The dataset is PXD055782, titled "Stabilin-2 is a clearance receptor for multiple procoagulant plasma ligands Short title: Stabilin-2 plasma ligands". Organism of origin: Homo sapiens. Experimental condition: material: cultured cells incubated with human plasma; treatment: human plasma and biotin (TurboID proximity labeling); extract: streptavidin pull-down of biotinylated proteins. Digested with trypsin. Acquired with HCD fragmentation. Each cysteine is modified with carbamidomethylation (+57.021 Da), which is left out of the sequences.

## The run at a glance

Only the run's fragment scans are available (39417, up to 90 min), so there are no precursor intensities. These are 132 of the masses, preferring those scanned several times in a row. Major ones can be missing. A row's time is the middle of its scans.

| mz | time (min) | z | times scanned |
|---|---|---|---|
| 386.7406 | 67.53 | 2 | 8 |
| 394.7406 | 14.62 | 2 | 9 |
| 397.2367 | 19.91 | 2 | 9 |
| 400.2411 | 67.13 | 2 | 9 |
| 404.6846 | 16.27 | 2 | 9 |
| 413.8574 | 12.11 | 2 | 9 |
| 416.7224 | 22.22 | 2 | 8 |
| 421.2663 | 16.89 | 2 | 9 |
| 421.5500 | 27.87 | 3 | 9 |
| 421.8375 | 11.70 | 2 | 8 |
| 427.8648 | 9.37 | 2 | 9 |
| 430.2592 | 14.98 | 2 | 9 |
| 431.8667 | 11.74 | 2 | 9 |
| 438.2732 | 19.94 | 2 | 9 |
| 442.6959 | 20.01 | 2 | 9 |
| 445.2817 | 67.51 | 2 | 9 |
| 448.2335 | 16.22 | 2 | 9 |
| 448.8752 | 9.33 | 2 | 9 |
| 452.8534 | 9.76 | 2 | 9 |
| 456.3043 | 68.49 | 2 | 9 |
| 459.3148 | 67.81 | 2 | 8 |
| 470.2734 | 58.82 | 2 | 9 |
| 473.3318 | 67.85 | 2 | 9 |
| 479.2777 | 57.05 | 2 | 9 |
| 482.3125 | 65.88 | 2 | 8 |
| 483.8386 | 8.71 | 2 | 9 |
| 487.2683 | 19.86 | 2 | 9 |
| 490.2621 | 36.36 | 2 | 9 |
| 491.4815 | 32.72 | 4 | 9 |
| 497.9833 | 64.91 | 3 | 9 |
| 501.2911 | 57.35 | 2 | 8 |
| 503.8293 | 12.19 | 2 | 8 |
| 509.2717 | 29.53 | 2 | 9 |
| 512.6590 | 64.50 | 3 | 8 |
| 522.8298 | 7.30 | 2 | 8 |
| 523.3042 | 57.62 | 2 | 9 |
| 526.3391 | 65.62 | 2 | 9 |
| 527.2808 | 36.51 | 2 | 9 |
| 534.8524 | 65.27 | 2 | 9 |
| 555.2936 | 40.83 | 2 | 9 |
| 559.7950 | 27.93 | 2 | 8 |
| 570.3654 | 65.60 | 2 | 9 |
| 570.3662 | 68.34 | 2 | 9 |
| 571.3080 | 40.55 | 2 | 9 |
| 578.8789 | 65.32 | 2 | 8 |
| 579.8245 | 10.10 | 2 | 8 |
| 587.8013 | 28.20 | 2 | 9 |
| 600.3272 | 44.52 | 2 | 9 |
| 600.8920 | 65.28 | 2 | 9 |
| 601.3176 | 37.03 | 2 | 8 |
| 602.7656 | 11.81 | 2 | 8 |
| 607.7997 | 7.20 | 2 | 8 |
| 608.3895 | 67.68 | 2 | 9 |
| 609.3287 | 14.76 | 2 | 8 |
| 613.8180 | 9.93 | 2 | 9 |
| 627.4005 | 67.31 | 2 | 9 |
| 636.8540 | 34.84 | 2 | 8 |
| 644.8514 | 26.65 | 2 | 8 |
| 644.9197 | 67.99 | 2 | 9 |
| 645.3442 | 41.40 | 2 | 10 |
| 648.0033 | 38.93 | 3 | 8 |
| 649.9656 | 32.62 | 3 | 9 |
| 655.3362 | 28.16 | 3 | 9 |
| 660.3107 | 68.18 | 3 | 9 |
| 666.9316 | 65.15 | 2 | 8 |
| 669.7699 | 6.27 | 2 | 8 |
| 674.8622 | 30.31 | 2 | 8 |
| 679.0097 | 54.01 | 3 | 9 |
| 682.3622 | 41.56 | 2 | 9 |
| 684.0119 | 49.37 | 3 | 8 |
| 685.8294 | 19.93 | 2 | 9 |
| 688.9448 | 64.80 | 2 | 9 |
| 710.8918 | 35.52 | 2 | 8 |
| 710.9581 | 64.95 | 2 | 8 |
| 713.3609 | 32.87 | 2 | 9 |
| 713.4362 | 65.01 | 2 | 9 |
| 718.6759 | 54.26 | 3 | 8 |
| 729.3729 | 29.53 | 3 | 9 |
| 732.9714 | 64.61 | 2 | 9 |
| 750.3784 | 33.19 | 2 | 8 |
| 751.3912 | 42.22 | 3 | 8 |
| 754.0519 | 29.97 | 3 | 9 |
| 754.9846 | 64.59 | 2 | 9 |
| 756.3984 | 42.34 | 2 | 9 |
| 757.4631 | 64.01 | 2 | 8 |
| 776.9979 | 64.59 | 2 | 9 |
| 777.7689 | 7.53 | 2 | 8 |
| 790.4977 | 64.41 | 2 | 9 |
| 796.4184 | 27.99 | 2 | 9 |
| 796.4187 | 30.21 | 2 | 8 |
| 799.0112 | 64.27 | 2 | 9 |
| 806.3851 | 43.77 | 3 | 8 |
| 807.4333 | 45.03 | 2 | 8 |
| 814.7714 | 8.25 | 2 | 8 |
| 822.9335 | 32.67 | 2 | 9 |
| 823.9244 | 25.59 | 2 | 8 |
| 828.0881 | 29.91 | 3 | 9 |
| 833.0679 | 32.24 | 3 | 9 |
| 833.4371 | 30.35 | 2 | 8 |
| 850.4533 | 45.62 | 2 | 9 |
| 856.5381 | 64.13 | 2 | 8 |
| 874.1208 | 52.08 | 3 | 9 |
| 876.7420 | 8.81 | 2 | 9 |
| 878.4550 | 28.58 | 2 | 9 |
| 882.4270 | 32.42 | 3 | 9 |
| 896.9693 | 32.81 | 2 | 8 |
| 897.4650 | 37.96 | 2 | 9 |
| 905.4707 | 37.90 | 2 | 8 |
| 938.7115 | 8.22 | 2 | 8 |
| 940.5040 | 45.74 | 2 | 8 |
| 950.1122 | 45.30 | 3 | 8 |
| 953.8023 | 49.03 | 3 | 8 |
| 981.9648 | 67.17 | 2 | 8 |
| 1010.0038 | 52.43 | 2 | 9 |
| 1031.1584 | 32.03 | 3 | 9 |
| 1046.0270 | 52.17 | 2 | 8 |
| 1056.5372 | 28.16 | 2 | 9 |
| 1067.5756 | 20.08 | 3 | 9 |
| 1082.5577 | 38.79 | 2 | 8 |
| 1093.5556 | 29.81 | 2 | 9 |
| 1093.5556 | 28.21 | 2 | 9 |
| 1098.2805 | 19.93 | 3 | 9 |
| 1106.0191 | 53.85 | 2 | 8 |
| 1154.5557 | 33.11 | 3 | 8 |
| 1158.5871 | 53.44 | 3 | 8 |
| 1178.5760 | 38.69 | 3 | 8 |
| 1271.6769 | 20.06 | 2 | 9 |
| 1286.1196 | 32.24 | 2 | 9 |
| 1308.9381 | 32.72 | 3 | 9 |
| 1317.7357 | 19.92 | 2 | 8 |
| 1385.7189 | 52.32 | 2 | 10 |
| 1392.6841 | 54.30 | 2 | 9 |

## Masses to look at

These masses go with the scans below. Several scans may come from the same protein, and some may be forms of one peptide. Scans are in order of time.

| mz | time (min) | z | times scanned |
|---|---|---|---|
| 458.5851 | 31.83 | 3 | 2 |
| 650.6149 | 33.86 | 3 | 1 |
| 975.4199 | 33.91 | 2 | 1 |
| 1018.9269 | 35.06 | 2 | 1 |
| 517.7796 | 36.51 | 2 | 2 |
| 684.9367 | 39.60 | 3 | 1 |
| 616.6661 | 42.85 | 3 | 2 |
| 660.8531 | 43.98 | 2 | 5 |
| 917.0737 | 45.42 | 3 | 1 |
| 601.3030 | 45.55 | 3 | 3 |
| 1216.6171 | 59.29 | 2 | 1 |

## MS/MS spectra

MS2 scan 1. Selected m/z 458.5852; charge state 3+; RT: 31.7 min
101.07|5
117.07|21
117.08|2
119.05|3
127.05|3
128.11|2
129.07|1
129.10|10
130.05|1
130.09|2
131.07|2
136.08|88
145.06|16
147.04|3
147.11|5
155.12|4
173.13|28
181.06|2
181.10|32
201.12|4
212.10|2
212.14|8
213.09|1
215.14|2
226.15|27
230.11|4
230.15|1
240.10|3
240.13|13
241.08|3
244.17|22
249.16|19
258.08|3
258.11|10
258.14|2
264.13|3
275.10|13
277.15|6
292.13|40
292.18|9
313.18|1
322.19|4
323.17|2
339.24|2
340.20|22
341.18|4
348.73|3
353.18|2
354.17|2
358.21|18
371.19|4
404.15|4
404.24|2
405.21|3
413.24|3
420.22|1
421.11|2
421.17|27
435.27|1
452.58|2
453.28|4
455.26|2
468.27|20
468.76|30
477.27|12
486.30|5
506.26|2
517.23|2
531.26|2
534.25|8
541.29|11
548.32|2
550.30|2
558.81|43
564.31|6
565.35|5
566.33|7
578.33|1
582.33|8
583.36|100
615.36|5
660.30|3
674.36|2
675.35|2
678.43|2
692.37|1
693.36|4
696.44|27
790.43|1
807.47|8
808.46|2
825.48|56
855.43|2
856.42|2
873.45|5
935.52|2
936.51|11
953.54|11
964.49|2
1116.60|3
Marked peaks: 147.11 (y1 +K), 244.17 (y2 +P), 358.21 (y3 +N), 486.30 (y4 +K), 583.36 (y5 +P), 292.18 (y5++), 696.44 (y6 +L), 348.73 (y6++), 825.48 (y7 +E), 413.24 (y7++), 953.54 (y8 +Q), 477.27 (y8++), 1116.60 (y9 +Y), 558.81 (y9++), 145.06 (b2 +GS), 258.14 (b3 +I), 129.10 (y1-H2O), 130.09 (y1-NH3), 226.15 (y2-H2O), 340.20 (y3-H2O), 341.18 (y3-NH3), 566.33 (y5-NH3), 807.47 (y7-H2O), 808.46 (y7-NH3), 404.24 (y7-H2O++), 935.52 (y8-H2O), 936.51 (y8-NH3), 468.27 (y8-H2O++), 468.76 (y8-NH3++), 550.30 (y9-NH3++), 127.05 (b2-H2O), 240.13 (b3-H2O), 531.26 (b5-H2O), 660.30 (b6-H2O), 117.07 (a2), 230.15 (a3), 452.58 (parent-H2O+++), 173.13 (internal SI-CO), 201.12 (internal SI), 212.10 (internal NP), 230.11 (internal QE-CO), 240.10 (internal QE-H2O), 249.16 (internal IY-CO), 258.11 (internal QE), 264.13 (internal YQ-CO), 277.15 (internal IY), 292.13 (internal YQ), 339.24 (internal LPK), 353.18 (internal QEL-H2O), 371.19 (internal QEL), 405.21 (internal IYQ), 421.17 (internal YQE), 453.28 (internal LPKN), 534.25 (internal IYQE), 101.07 (immonium Q), 136.08 (immonium Y)
Proposed peptide: GSIYQELPKNPK, 0.99

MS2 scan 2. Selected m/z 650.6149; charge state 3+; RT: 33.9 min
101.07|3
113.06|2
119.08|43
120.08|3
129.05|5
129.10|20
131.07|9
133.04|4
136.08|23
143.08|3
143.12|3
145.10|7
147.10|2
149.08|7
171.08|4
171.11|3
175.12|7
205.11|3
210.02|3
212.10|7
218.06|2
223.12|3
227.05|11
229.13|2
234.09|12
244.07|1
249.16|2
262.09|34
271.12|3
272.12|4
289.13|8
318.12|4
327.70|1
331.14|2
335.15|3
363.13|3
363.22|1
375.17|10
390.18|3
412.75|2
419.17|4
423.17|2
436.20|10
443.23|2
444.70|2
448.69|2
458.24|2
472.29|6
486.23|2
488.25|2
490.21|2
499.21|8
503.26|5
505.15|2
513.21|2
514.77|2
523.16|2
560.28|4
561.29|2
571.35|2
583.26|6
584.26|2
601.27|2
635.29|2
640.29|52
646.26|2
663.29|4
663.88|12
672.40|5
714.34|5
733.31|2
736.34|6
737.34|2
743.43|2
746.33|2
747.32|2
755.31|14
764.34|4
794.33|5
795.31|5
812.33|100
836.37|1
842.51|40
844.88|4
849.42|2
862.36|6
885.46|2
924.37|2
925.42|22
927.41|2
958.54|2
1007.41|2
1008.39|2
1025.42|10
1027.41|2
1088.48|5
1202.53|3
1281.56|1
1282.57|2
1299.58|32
Marked peaks: 175.12 (y1 +R), 335.15 (y2 +C), 436.20 (y3 +T), 583.26 (y4 +F), 640.29 (y5 +G), 755.31 (y6 +D), 812.33 (y7 +G), 925.42 (y8 +I), 1088.48 (y9 +Y), 1202.53 (y10 +N), 1299.58 (y11 +P), 714.34 (y12++ +K), 844.88 (y14++ +TC), 262.09 (b2 +TC), 363.13 (b3 +T), 523.16 (b4 +C), 862.36 (b7 +KPN), 1025.42 (b8 +Y), 513.21 (b8++), 318.12 (y2-NH3), 419.17 (y3-NH3), 794.33 (y7-H2O), 795.31 (y7-NH3), 1281.56 (y11-H2O), 836.37 (y14-NH3++), 244.07 (b2-H2O), 505.15 (b4-H2O), 423.17 (b7-NH3++), 1007.41 (b8-H2O), 1008.39 (b8-NH3), 234.09 (a2), 143.12 (internal IG-CO), 171.11 (internal IG), 212.10 (internal PN), 289.13 (internal CK), 375.17 (internal PNY), 390.18 (internal TCK), 488.25 (internal PNYI), 503.26 (internal KPNY), 120.08 (immonium F), 133.04 (immonium C(cam)), 136.08 (immonium Y), 1282.57 (y11-H2O 13C)
Proposed peptide: TCTCKPNYIGDGFTCR, 0.99

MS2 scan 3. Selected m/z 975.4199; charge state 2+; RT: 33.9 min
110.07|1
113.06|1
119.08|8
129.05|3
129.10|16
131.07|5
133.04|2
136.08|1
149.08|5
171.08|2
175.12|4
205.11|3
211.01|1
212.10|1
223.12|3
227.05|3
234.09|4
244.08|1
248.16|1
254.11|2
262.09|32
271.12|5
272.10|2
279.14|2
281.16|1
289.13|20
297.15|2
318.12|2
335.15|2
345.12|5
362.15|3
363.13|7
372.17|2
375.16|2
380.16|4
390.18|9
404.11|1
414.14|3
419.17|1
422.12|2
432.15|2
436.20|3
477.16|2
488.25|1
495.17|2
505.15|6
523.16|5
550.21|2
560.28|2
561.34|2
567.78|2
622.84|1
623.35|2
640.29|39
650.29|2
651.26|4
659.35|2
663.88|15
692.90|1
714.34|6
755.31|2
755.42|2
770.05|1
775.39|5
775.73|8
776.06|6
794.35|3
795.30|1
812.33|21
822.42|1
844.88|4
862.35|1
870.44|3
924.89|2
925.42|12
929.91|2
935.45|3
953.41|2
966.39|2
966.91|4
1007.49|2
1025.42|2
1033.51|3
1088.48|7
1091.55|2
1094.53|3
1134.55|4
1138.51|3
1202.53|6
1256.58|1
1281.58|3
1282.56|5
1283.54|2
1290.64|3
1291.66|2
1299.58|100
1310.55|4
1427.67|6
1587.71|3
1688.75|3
The same neutral mass as scan 2, in a different charge state and at about the same time. The peaks in common include that scan's y6, y7, y8, y9, y10, y11, y12++ and y14++.
Marked peaks: 175.12 (y1 +R), 335.15 (y2 +C), 436.20 (y3 +T), 640.29 (y5 +GF), 755.31 (y6 +D), 812.33 (y7 +G), 925.42 (y8 +I), 1088.48 (y9 +Y), 1202.53 (y10 +N), 1299.58 (y11 +P), 650.29 (y11++), 1427.67 (y12 +K), 714.34 (y12++), 1587.71 (y13 +C), 794.35 (y13++), 1688.75 (y14 +T), 844.88 (y14++), 924.89 (y15++ +C), 262.09 (b2 +TC), 363.13 (b3 +T), 523.16 (b4 +C), 651.26 (b5 +K), 862.35 (b7 +PN), 1025.42 (b8 +Y), 1138.51 (b9 +I), 1310.55 (b11 +GD), 318.12 (y2-NH3), 419.17 (y3-NH3), 1281.58 (y11-H2O), 1282.56 (y11-NH3), 244.08 (b2-H2O), 345.12 (b3-H2O), 505.15 (b4-H2O), 234.09 (a2), 495.17 (a4), 966.91 (parent-NH3++), 212.10 (internal PN), 289.13 (internal CK), 372.17 (internal TCK-H2O), 375.16 (internal PNY), 390.18 (internal TCK), 404.11 (internal CTC-H2O), 422.12 (internal CTC), 488.25 (internal PNYI), 550.21 (internal CTCK), 133.04 (immonium C(cam)), 136.08 (immonium Y)
Proposed peptide: TCTCKPNYIGDGFTCR, 0.99

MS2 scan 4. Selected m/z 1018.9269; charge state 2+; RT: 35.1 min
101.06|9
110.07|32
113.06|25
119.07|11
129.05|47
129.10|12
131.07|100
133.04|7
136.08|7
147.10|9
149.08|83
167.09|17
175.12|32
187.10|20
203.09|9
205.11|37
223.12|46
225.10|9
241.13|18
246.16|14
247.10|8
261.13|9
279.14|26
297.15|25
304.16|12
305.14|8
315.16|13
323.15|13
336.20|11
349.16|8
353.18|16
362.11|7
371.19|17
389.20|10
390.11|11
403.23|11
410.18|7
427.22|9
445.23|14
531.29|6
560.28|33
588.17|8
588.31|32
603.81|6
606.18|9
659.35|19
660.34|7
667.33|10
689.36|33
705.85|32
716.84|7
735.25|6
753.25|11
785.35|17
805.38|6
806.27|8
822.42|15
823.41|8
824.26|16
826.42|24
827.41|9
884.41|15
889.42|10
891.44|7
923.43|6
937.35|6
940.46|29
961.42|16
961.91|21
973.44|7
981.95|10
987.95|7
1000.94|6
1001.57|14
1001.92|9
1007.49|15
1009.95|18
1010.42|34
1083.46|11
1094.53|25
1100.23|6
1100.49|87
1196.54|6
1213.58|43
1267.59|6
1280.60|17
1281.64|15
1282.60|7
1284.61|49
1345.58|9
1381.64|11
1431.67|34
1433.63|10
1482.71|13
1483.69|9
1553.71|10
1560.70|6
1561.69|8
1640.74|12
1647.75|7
Marked peaks: 175.12 (y1 +R), 304.16 (y2 +E), 403.23 (y3 +V), 531.29 (y4 +Q), 588.31 (y5 +G), 689.36 (y6 +T), 826.42 (y7 +H), 940.46 (y8 +N), 1100.49 (y9 +C), 1213.58 (y10 +I), 1284.61 (y11 +A), 1431.67 (y12 +F), 1647.75 (y14 +SE), 961.42 (y17++ +GGC), 390.11 (b4), 606.18 (b6 +SE), 753.25 (b7 +F), 923.43 (y8-NH3), 1083.46 (y9-NH3), 1196.54 (y10-NH3), 1267.59 (y11-NH3), 588.17 (b6-H2O), 735.25 (b7-H2O), 806.27 (b8-H2O), 362.11 (a4), 1010.42 (parent-NH3++), 410.18 (internal NHTG), 110.07 (immonium H), 133.04 (immonium C(cam))
Proposed peptide: N(+0.98)GGCSEFAICNHTGQVER, 0.98

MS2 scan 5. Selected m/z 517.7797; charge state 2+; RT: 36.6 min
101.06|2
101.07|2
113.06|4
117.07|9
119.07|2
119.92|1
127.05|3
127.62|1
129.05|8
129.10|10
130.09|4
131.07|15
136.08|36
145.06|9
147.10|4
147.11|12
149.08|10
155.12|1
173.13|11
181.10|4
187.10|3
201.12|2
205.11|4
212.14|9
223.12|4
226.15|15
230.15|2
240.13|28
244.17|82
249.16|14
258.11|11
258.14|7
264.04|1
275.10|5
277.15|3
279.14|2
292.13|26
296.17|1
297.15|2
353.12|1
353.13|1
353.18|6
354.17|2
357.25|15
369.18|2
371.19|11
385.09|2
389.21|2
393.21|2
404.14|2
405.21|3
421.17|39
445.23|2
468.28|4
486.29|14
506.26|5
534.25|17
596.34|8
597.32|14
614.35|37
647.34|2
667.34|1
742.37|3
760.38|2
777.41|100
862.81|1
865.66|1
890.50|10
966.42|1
Relative to scan 1, this peptide measures about 339.19 Da lighter. Recurring here: that scan's b2, b3, y1 and y2. Moved by the same mass, divided by the ion's charge: scan 1's y6 to 357.25 (y3 here), y7 to 486.29 (y4 here), y8 to 614.35 (y5 here), y9 to 777.41 (y6 here), y9++ to 389.21 (y6++ here).
Marked peaks: 147.11 (y1 +K), 244.17 (y2 +P), 357.25 (y3 +L), 486.29 (y4 +E), 614.35 (y5 +Q), 777.41 (y6 +Y), 389.21 (y6++), 890.50 (y7 +I), 145.06 (b2 +GS), 258.14 (b3 +I), 129.10 (y1-H2O), 130.09 (y1-NH3), 226.15 (y2-H2O), 468.28 (y4-H2O), 596.34 (y5-H2O), 597.32 (y5-NH3), 127.05 (b2-H2O), 240.13 (b3-H2O), 117.07 (a2), 230.15 (a3), 173.13 (internal SI-CO), 201.12 (internal SI), 249.16 (internal IY-CO), 258.11 (internal QE), 277.15 (internal IY), 292.13 (internal YQ), 353.18 (internal QEL-H2O), 371.19 (internal QEL), 405.21 (internal IYQ), 421.17 (internal YQE), 534.25 (internal IYQE), 101.07 (immonium Q), 136.08 (immonium Y)
Proposed peptide: GSIYQELPK, 0.99

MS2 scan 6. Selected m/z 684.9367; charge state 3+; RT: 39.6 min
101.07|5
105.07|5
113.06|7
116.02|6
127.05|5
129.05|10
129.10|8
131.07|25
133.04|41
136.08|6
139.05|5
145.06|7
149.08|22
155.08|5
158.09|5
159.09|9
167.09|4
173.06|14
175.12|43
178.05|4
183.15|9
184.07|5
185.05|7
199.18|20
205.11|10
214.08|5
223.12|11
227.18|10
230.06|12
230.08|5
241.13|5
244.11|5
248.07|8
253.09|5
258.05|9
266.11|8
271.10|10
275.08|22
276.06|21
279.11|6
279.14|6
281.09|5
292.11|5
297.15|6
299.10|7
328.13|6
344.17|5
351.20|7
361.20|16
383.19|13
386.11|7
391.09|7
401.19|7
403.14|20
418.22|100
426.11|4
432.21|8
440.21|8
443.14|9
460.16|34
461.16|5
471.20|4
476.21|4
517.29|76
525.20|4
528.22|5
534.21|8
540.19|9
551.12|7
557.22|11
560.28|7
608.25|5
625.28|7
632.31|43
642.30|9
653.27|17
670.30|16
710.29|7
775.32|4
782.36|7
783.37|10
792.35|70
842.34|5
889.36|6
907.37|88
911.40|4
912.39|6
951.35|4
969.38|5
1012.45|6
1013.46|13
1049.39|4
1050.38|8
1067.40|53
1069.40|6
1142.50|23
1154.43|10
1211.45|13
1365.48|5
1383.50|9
Marked peaks: 175.12 (y1 +R), 361.20 (y2 +W), 418.22 (y3 +G), 517.29 (y4 +V), 632.31 (y5 +D), 792.35 (y6 +C), 907.37 (y7 +D), 1067.40 (y8 +C), 534.21 (y8++), 1154.43 (y9 +S), 1211.45 (y10 +G), 1383.50 (y12 +GD), 275.08 (b2 +CN), 403.14 (b3 +Q), 460.16 (b4 +G), 557.22 (b5 +P), 670.30 (b6 +L), 158.09 (y1-NH3), 344.17 (y2-NH3), 401.19 (y3-NH3), 775.32 (y6-NH3), 889.36 (y7-H2O), 1049.39 (y8-H2O), 1050.38 (y8-NH3), 525.20 (y8-H2O++), 1365.48 (y12-H2O), 258.05 (b2-NH3), 386.11 (b3-NH3), 540.19 (b5-NH3), 653.27 (b6-NH3), 710.29 (b7-NH3), 969.38 (b10-NH3), 133.04 (a1), 642.30 (a6), 127.05 (internal GS-H2O), 145.06 (internal GS), 155.08 (internal GP), 173.06 (internal GD), 230.08 (internal GDG), 244.11 (internal GW), 248.07 (internal SC), 276.06 (internal CD), 383.19 (internal PLGD), 391.09 (internal DCD), 440.21 (internal PLGDG), 551.12 (internal CDCD), 101.07 (immonium Q), 159.09 (immonium W)
Proposed peptide: CNQGPLGDGSCDCDVGWR, 0.99

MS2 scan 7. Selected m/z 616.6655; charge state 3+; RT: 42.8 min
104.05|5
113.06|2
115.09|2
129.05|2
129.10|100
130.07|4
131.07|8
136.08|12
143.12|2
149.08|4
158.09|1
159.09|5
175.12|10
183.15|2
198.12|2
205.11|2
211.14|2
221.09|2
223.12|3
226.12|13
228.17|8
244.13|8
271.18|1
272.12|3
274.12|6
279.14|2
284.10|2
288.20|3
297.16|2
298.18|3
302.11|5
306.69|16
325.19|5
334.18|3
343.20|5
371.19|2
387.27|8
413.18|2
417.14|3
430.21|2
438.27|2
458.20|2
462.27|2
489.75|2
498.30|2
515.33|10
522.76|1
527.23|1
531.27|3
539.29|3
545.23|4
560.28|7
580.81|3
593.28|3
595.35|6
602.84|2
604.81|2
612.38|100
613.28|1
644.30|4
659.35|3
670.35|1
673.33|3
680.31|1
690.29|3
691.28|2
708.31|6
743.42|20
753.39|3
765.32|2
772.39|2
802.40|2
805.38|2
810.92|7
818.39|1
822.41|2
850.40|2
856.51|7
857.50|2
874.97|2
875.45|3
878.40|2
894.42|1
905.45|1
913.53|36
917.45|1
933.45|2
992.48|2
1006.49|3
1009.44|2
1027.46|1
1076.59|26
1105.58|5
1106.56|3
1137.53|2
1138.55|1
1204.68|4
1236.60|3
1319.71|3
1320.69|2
Marked peaks: 175.12 (y1 +R), 288.20 (y2 +L), 387.27 (y3 +V), 515.33 (y4 +Q), 612.38 (y5 +P), 306.69 (y5++), 743.42 (y6 +M), 856.51 (y7 +L), 913.53 (y8 +G), 1076.59 (y9 +Y), 1204.68 (y10 +K), 602.84 (y10++), 1319.71 (y11 +D), 753.39 (y12++ +W), 810.92 (y13++ +D), 874.97 (y14++ +K), 228.17 (b2 +VK), 343.20 (b3 +D), 644.30 (b5 +WD), 772.39 (b6 +K), 992.48 (b8 +YG), 1105.58 (b9 +L), 1236.60 (b10 +M), 158.09 (y1-NH3), 271.18 (y2-NH3), 498.30 (y4-NH3), 595.35 (y5-NH3), 298.18 (y5-NH3++), 802.40 (y13-NH3++), 211.14 (b2-NH3), 325.19 (b3-H2O), 917.45 (b7-H2O), 198.12 (internal PQ-CO), 221.09 (internal YG), 226.12 (internal PQ), 244.13 (internal KD), 274.12 (internal DW-CO), 302.11 (internal DW), 334.18 (internal YGL), 417.14 (internal DWD), 430.21 (internal KDW), 438.27 (internal PQVL), 462.27 (internal KYGL), 545.23 (internal KDWD), 104.05 (immonium M), 136.08 (immonium Y), 159.09 (immonium W)
Proposed peptide: VKDWDKYGLMPQVLR, 0.99

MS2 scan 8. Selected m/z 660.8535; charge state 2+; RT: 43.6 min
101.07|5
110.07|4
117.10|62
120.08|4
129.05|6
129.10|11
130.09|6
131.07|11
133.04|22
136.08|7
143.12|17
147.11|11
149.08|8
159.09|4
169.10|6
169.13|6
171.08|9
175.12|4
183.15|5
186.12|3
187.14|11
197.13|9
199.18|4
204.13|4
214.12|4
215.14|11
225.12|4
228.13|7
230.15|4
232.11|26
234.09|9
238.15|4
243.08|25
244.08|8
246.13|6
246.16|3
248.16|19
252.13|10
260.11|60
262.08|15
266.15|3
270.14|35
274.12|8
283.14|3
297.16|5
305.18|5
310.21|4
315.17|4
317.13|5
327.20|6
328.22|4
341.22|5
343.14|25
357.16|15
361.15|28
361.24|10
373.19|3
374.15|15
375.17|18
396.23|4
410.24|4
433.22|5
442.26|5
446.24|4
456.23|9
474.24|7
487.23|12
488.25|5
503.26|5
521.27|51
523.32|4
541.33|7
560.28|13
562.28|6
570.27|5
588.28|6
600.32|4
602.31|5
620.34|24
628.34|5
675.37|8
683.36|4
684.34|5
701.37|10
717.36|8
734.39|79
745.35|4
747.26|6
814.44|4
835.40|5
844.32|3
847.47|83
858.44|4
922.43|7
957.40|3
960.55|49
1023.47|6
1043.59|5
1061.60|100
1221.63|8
Marked peaks: 147.11 (y1 +K), 248.16 (y2 +T), 361.24 (y3 +L), 521.27 (y4 +C), 620.34 (y5 +V), 734.39 (y6 +N), 847.47 (y7 +I), 960.55 (y8 +L), 1061.60 (y9 +T), 1221.63 (y10 +C), 260.11 (b2 +VC), 361.15 (b3 +T), 474.24 (b4 +L), 701.37 (b6 +IN), 129.10 (y1-H2O), 130.09 (y1-NH3), 230.15 (y2-H2O), 503.26 (y4-H2O), 717.36 (y6-NH3), 1043.59 (y9-H2O), 602.31 (y10-H2O++), 343.14 (b3-H2O), 456.23 (b4-H2O), 683.36 (b6-H2O), 684.34 (b6-NH3), 232.11 (a2), 446.24 (a4), 186.12 (internal NV-CO), 187.14 (internal TL-CO), 197.13 (internal TL-H2O), 214.12 (internal NV), 215.14 (internal TL), 228.13 (internal IN), 234.09 (internal CT-CO), 244.08 (internal CT-H2O), 246.13 (internal CL-CO), 262.08 (internal CT), 274.12 (internal CL), 310.21 (internal TLI-H2O), 327.20 (internal INV), 328.22 (internal TLI), 341.22 (internal LIN), 357.16 (internal CTL-H2O), 373.19 (internal VCL), 374.15 (internal NVC), 375.17 (internal CTL), 442.26 (internal TLIN), 487.23 (internal INVC), 488.25 (internal CTLI), 133.04 (immonium C(cam))
Proposed peptide: VCTLINVCLTK, 0.99

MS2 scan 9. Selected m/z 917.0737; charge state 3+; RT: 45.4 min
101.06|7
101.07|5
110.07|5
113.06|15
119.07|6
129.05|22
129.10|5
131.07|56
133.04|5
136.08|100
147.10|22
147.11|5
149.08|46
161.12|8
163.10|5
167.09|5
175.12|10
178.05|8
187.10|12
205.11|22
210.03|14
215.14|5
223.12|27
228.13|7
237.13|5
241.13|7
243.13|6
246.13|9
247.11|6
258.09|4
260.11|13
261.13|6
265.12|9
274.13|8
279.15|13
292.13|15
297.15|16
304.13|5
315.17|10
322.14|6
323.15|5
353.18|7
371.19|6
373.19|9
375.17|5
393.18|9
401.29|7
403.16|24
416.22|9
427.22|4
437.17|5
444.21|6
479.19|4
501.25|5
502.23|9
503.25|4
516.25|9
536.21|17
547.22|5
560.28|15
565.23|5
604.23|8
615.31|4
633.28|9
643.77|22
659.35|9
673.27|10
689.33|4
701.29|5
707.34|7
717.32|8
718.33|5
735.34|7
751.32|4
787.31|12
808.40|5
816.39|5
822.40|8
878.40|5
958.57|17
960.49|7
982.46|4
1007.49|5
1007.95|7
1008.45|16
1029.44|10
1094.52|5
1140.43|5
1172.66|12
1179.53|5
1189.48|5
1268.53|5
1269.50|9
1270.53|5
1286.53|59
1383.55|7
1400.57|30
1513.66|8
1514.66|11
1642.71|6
Marked peaks: 147.11 (y1 +K), 479.19 (y4 +GCD), 536.21 (y5 +G), 673.27 (y6 +H), 787.31 (y7 +N), 1029.44 (y9 +LE), 1189.48 (y10 +C), 1286.53 (y11 +P), 643.77 (y11++), 1400.57 (y12 +N), 1513.66 (y13 +I), 1642.71 (y14 +E), 878.40 (y15++ +L), 1007.95 (y17++ +VC), 292.13 (b3 +AGY), 393.18 (b4 +T), 565.23 (b6 +GD), 735.34 (b8 +GI), 129.10 (y1-H2O), 1268.53 (y11-H2O), 1269.50 (y11-NH3), 1383.55 (y12-NH3), 375.17 (b4-H2O), 547.22 (b6-H2O), 604.23 (b7-H2O), 717.32 (b8-H2O), 816.39 (b9-H2O), 101.07 (a2), 707.34 (a8), 304.13 (internal GYT-H2O), 322.14 (internal GYT), 373.19 (internal IVC), 403.16 (internal CLE), 437.17 (internal YTGD), 502.23 (internal VCLE), 516.25 (internal CLEI), 751.32 (internal PCLENH), 110.07 (immonium H), 133.04 (immonium C(cam)), 136.08 (immonium Y), 1008.45 (y17++ 13C), 1514.66 (y13 13C)
Proposed peptide: AGYTGDGIVCLEINPCLENHGGCDK, 0.99

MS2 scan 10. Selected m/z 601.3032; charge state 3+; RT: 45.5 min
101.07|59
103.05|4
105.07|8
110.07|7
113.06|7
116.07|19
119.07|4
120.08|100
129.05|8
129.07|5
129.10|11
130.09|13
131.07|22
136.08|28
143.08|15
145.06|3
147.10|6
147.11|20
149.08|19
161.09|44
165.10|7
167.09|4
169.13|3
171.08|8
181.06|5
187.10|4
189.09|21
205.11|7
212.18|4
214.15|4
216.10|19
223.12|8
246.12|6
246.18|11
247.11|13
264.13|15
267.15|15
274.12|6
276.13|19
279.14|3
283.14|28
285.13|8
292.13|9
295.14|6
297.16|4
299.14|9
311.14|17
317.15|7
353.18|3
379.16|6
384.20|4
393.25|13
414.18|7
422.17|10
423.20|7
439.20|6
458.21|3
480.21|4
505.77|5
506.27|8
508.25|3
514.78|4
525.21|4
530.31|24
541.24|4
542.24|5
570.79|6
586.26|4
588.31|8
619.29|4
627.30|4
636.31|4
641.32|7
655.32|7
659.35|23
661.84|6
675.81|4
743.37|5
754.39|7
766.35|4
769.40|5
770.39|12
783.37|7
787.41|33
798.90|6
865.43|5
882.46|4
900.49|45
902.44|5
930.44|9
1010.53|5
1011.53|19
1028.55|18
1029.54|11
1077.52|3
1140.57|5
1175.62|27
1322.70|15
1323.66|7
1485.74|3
Marked peaks: 147.11 (y1 +K), 246.18 (y2 +V), 393.25 (y3 +F), 530.31 (y4 +H), 659.35 (y5 +E), 787.41 (y6 +Q), 900.49 (y7 +L), 1028.55 (y8 +Q), 514.78 (y8++), 1175.62 (y9 +F), 588.31 (y9++), 1322.70 (y10 +F), 661.84 (y10++), 1485.74 (y11 +Y), 743.37 (y11++), 189.09 (b2 +TS), 317.15 (b3 +Q), 480.21 (b4 +Y), 129.10 (y1-H2O), 130.09 (y1-NH3), 769.40 (y6-H2O), 770.39 (y6-NH3), 1010.53 (y8-H2O), 1011.53 (y8-NH3), 505.77 (y8-H2O++), 506.27 (y8-NH3++), 798.90 (y12-NH3++), 171.08 (b2-H2O), 299.14 (b3-H2O), 161.09 (a2), 216.10 (internal SQ), 264.13 (internal QY-CO), 267.15 (internal FF-CO), 276.13 (internal FQ), 283.14 (internal YF-CO), 285.13 (internal HF), 292.13 (internal QY), 295.14 (internal FF), 311.14 (internal YF), 379.16 (internal SQY), 384.20 (internal HFV), 414.18 (internal EHF), 423.20 (internal FFQ), 439.20 (internal QYF), 458.21 (internal YFF), 508.25 (internal LQEH), 542.24 (internal QEHF), 586.26 (internal QYFF), 101.07 (immonium Q), 110.07 (immonium H), 120.08 (immonium F), 136.08 (immonium Y)
Proposed peptide: TSQYFFQLQEHFVK, 0.99

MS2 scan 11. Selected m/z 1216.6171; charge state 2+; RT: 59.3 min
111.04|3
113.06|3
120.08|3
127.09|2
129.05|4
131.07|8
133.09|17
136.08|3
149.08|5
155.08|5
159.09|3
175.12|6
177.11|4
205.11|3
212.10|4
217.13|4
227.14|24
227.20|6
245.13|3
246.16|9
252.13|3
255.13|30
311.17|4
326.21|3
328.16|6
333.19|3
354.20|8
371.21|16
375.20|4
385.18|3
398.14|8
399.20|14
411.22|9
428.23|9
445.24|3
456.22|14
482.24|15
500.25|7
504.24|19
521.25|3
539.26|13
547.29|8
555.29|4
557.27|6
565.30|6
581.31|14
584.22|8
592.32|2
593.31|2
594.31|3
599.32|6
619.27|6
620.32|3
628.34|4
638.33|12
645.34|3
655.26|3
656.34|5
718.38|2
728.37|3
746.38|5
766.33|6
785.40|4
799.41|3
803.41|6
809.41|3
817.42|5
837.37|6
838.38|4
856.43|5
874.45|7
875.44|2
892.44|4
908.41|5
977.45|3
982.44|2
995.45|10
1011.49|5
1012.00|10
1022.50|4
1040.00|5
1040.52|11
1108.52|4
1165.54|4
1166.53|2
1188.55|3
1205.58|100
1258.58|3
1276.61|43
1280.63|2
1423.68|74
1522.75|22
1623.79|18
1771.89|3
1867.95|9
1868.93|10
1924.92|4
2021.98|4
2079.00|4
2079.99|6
Marked peaks: 175.12 (y1 +R), 246.16 (y2 +A), 375.20 (y3 +E), 504.24 (y4 +E), 619.27 (y5 +D), 766.33 (y6 +F), 837.37 (y7 +A), 908.41 (y8 +A), 995.45 (y9 +S), 1108.52 (y10 +L), 1205.58 (y11 +P), 1276.61 (y12 +A), 1423.68 (y13 +F), 1522.75 (y14 +V), 1623.79 (y15 +T), 1924.92 (y18 +GPF), 2021.98 (y19 +P), 1011.49 (y19++), 2079.00 (y20 +G), 1040.00 (y20++), 255.13 (b2 +(+26.02)-DL), 354.20 (b3 +V), 411.22 (b4 +G), 565.30 (b6 +PG), 809.41 (b8 +PF), 1188.55 (y11-NH3), 1258.58 (y12-H2O), 547.29 (b6-H2O), 892.44 (b9-H2O), 227.14 (a2), 326.21 (a3), 127.09 (internal GP-CO), 155.08 (internal GP), 212.10 (internal GPG), 217.13 (internal PF-CO), 245.13 (internal PF), 252.13 (internal PGP), 311.17 (internal VGPG), 399.20 (internal PGPF), 445.24 (internal PFTV), 500.25 (internal PGPFT), 599.32 (internal PGPFTV), 120.08 (immonium F), 1012.00 (y19++ 13C), 2079.99 (y20 13C)
Proposed peptide: (+26.02)-DLVGPGPFTVFAPLSAAFDEEAR, 0.85 / other, 0.15

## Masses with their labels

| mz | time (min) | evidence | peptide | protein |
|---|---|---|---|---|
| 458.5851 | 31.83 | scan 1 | GSIYQELPKNPK | STAB2 |
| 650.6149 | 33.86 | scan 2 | TCTCKPNYIGDGFTCR | STAB2 |
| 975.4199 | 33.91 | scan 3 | TCTCKPNYIGDGFTCR | STAB2 |
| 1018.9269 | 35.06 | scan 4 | N(+0.98)GGCSEFAICNHTGQVER | STAB2 |
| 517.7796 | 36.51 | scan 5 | GSIYQELPK | STAB2 |
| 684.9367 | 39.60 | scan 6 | CNQGPLGDGSCDCDVGWR | STAB2 |
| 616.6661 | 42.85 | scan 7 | VKDWDKYGLMPQVLR | STAB2 |
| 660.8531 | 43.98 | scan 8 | VCTLINVCLTK | STAB2 |
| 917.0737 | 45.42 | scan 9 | AGYTGDGIVCLEINPCLENHGGCDK | STAB2 |
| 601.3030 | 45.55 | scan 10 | TSQYFFQLQEHFVK | STAB2 |
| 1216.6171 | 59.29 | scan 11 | (+26.02)-DLVGPGPFTVFAPLSAAFDEEAR | STAB2 |

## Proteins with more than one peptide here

- Scans 1, 2, 3, 4, 5, 6, 7, 8, 9, 10 and 11: 10 peptides of Stabilin-2 (STAB2, Q8WWQ8). These scans cover residues 1406-1423, 1502-1526 and 1552-1660 of its 2551 residues.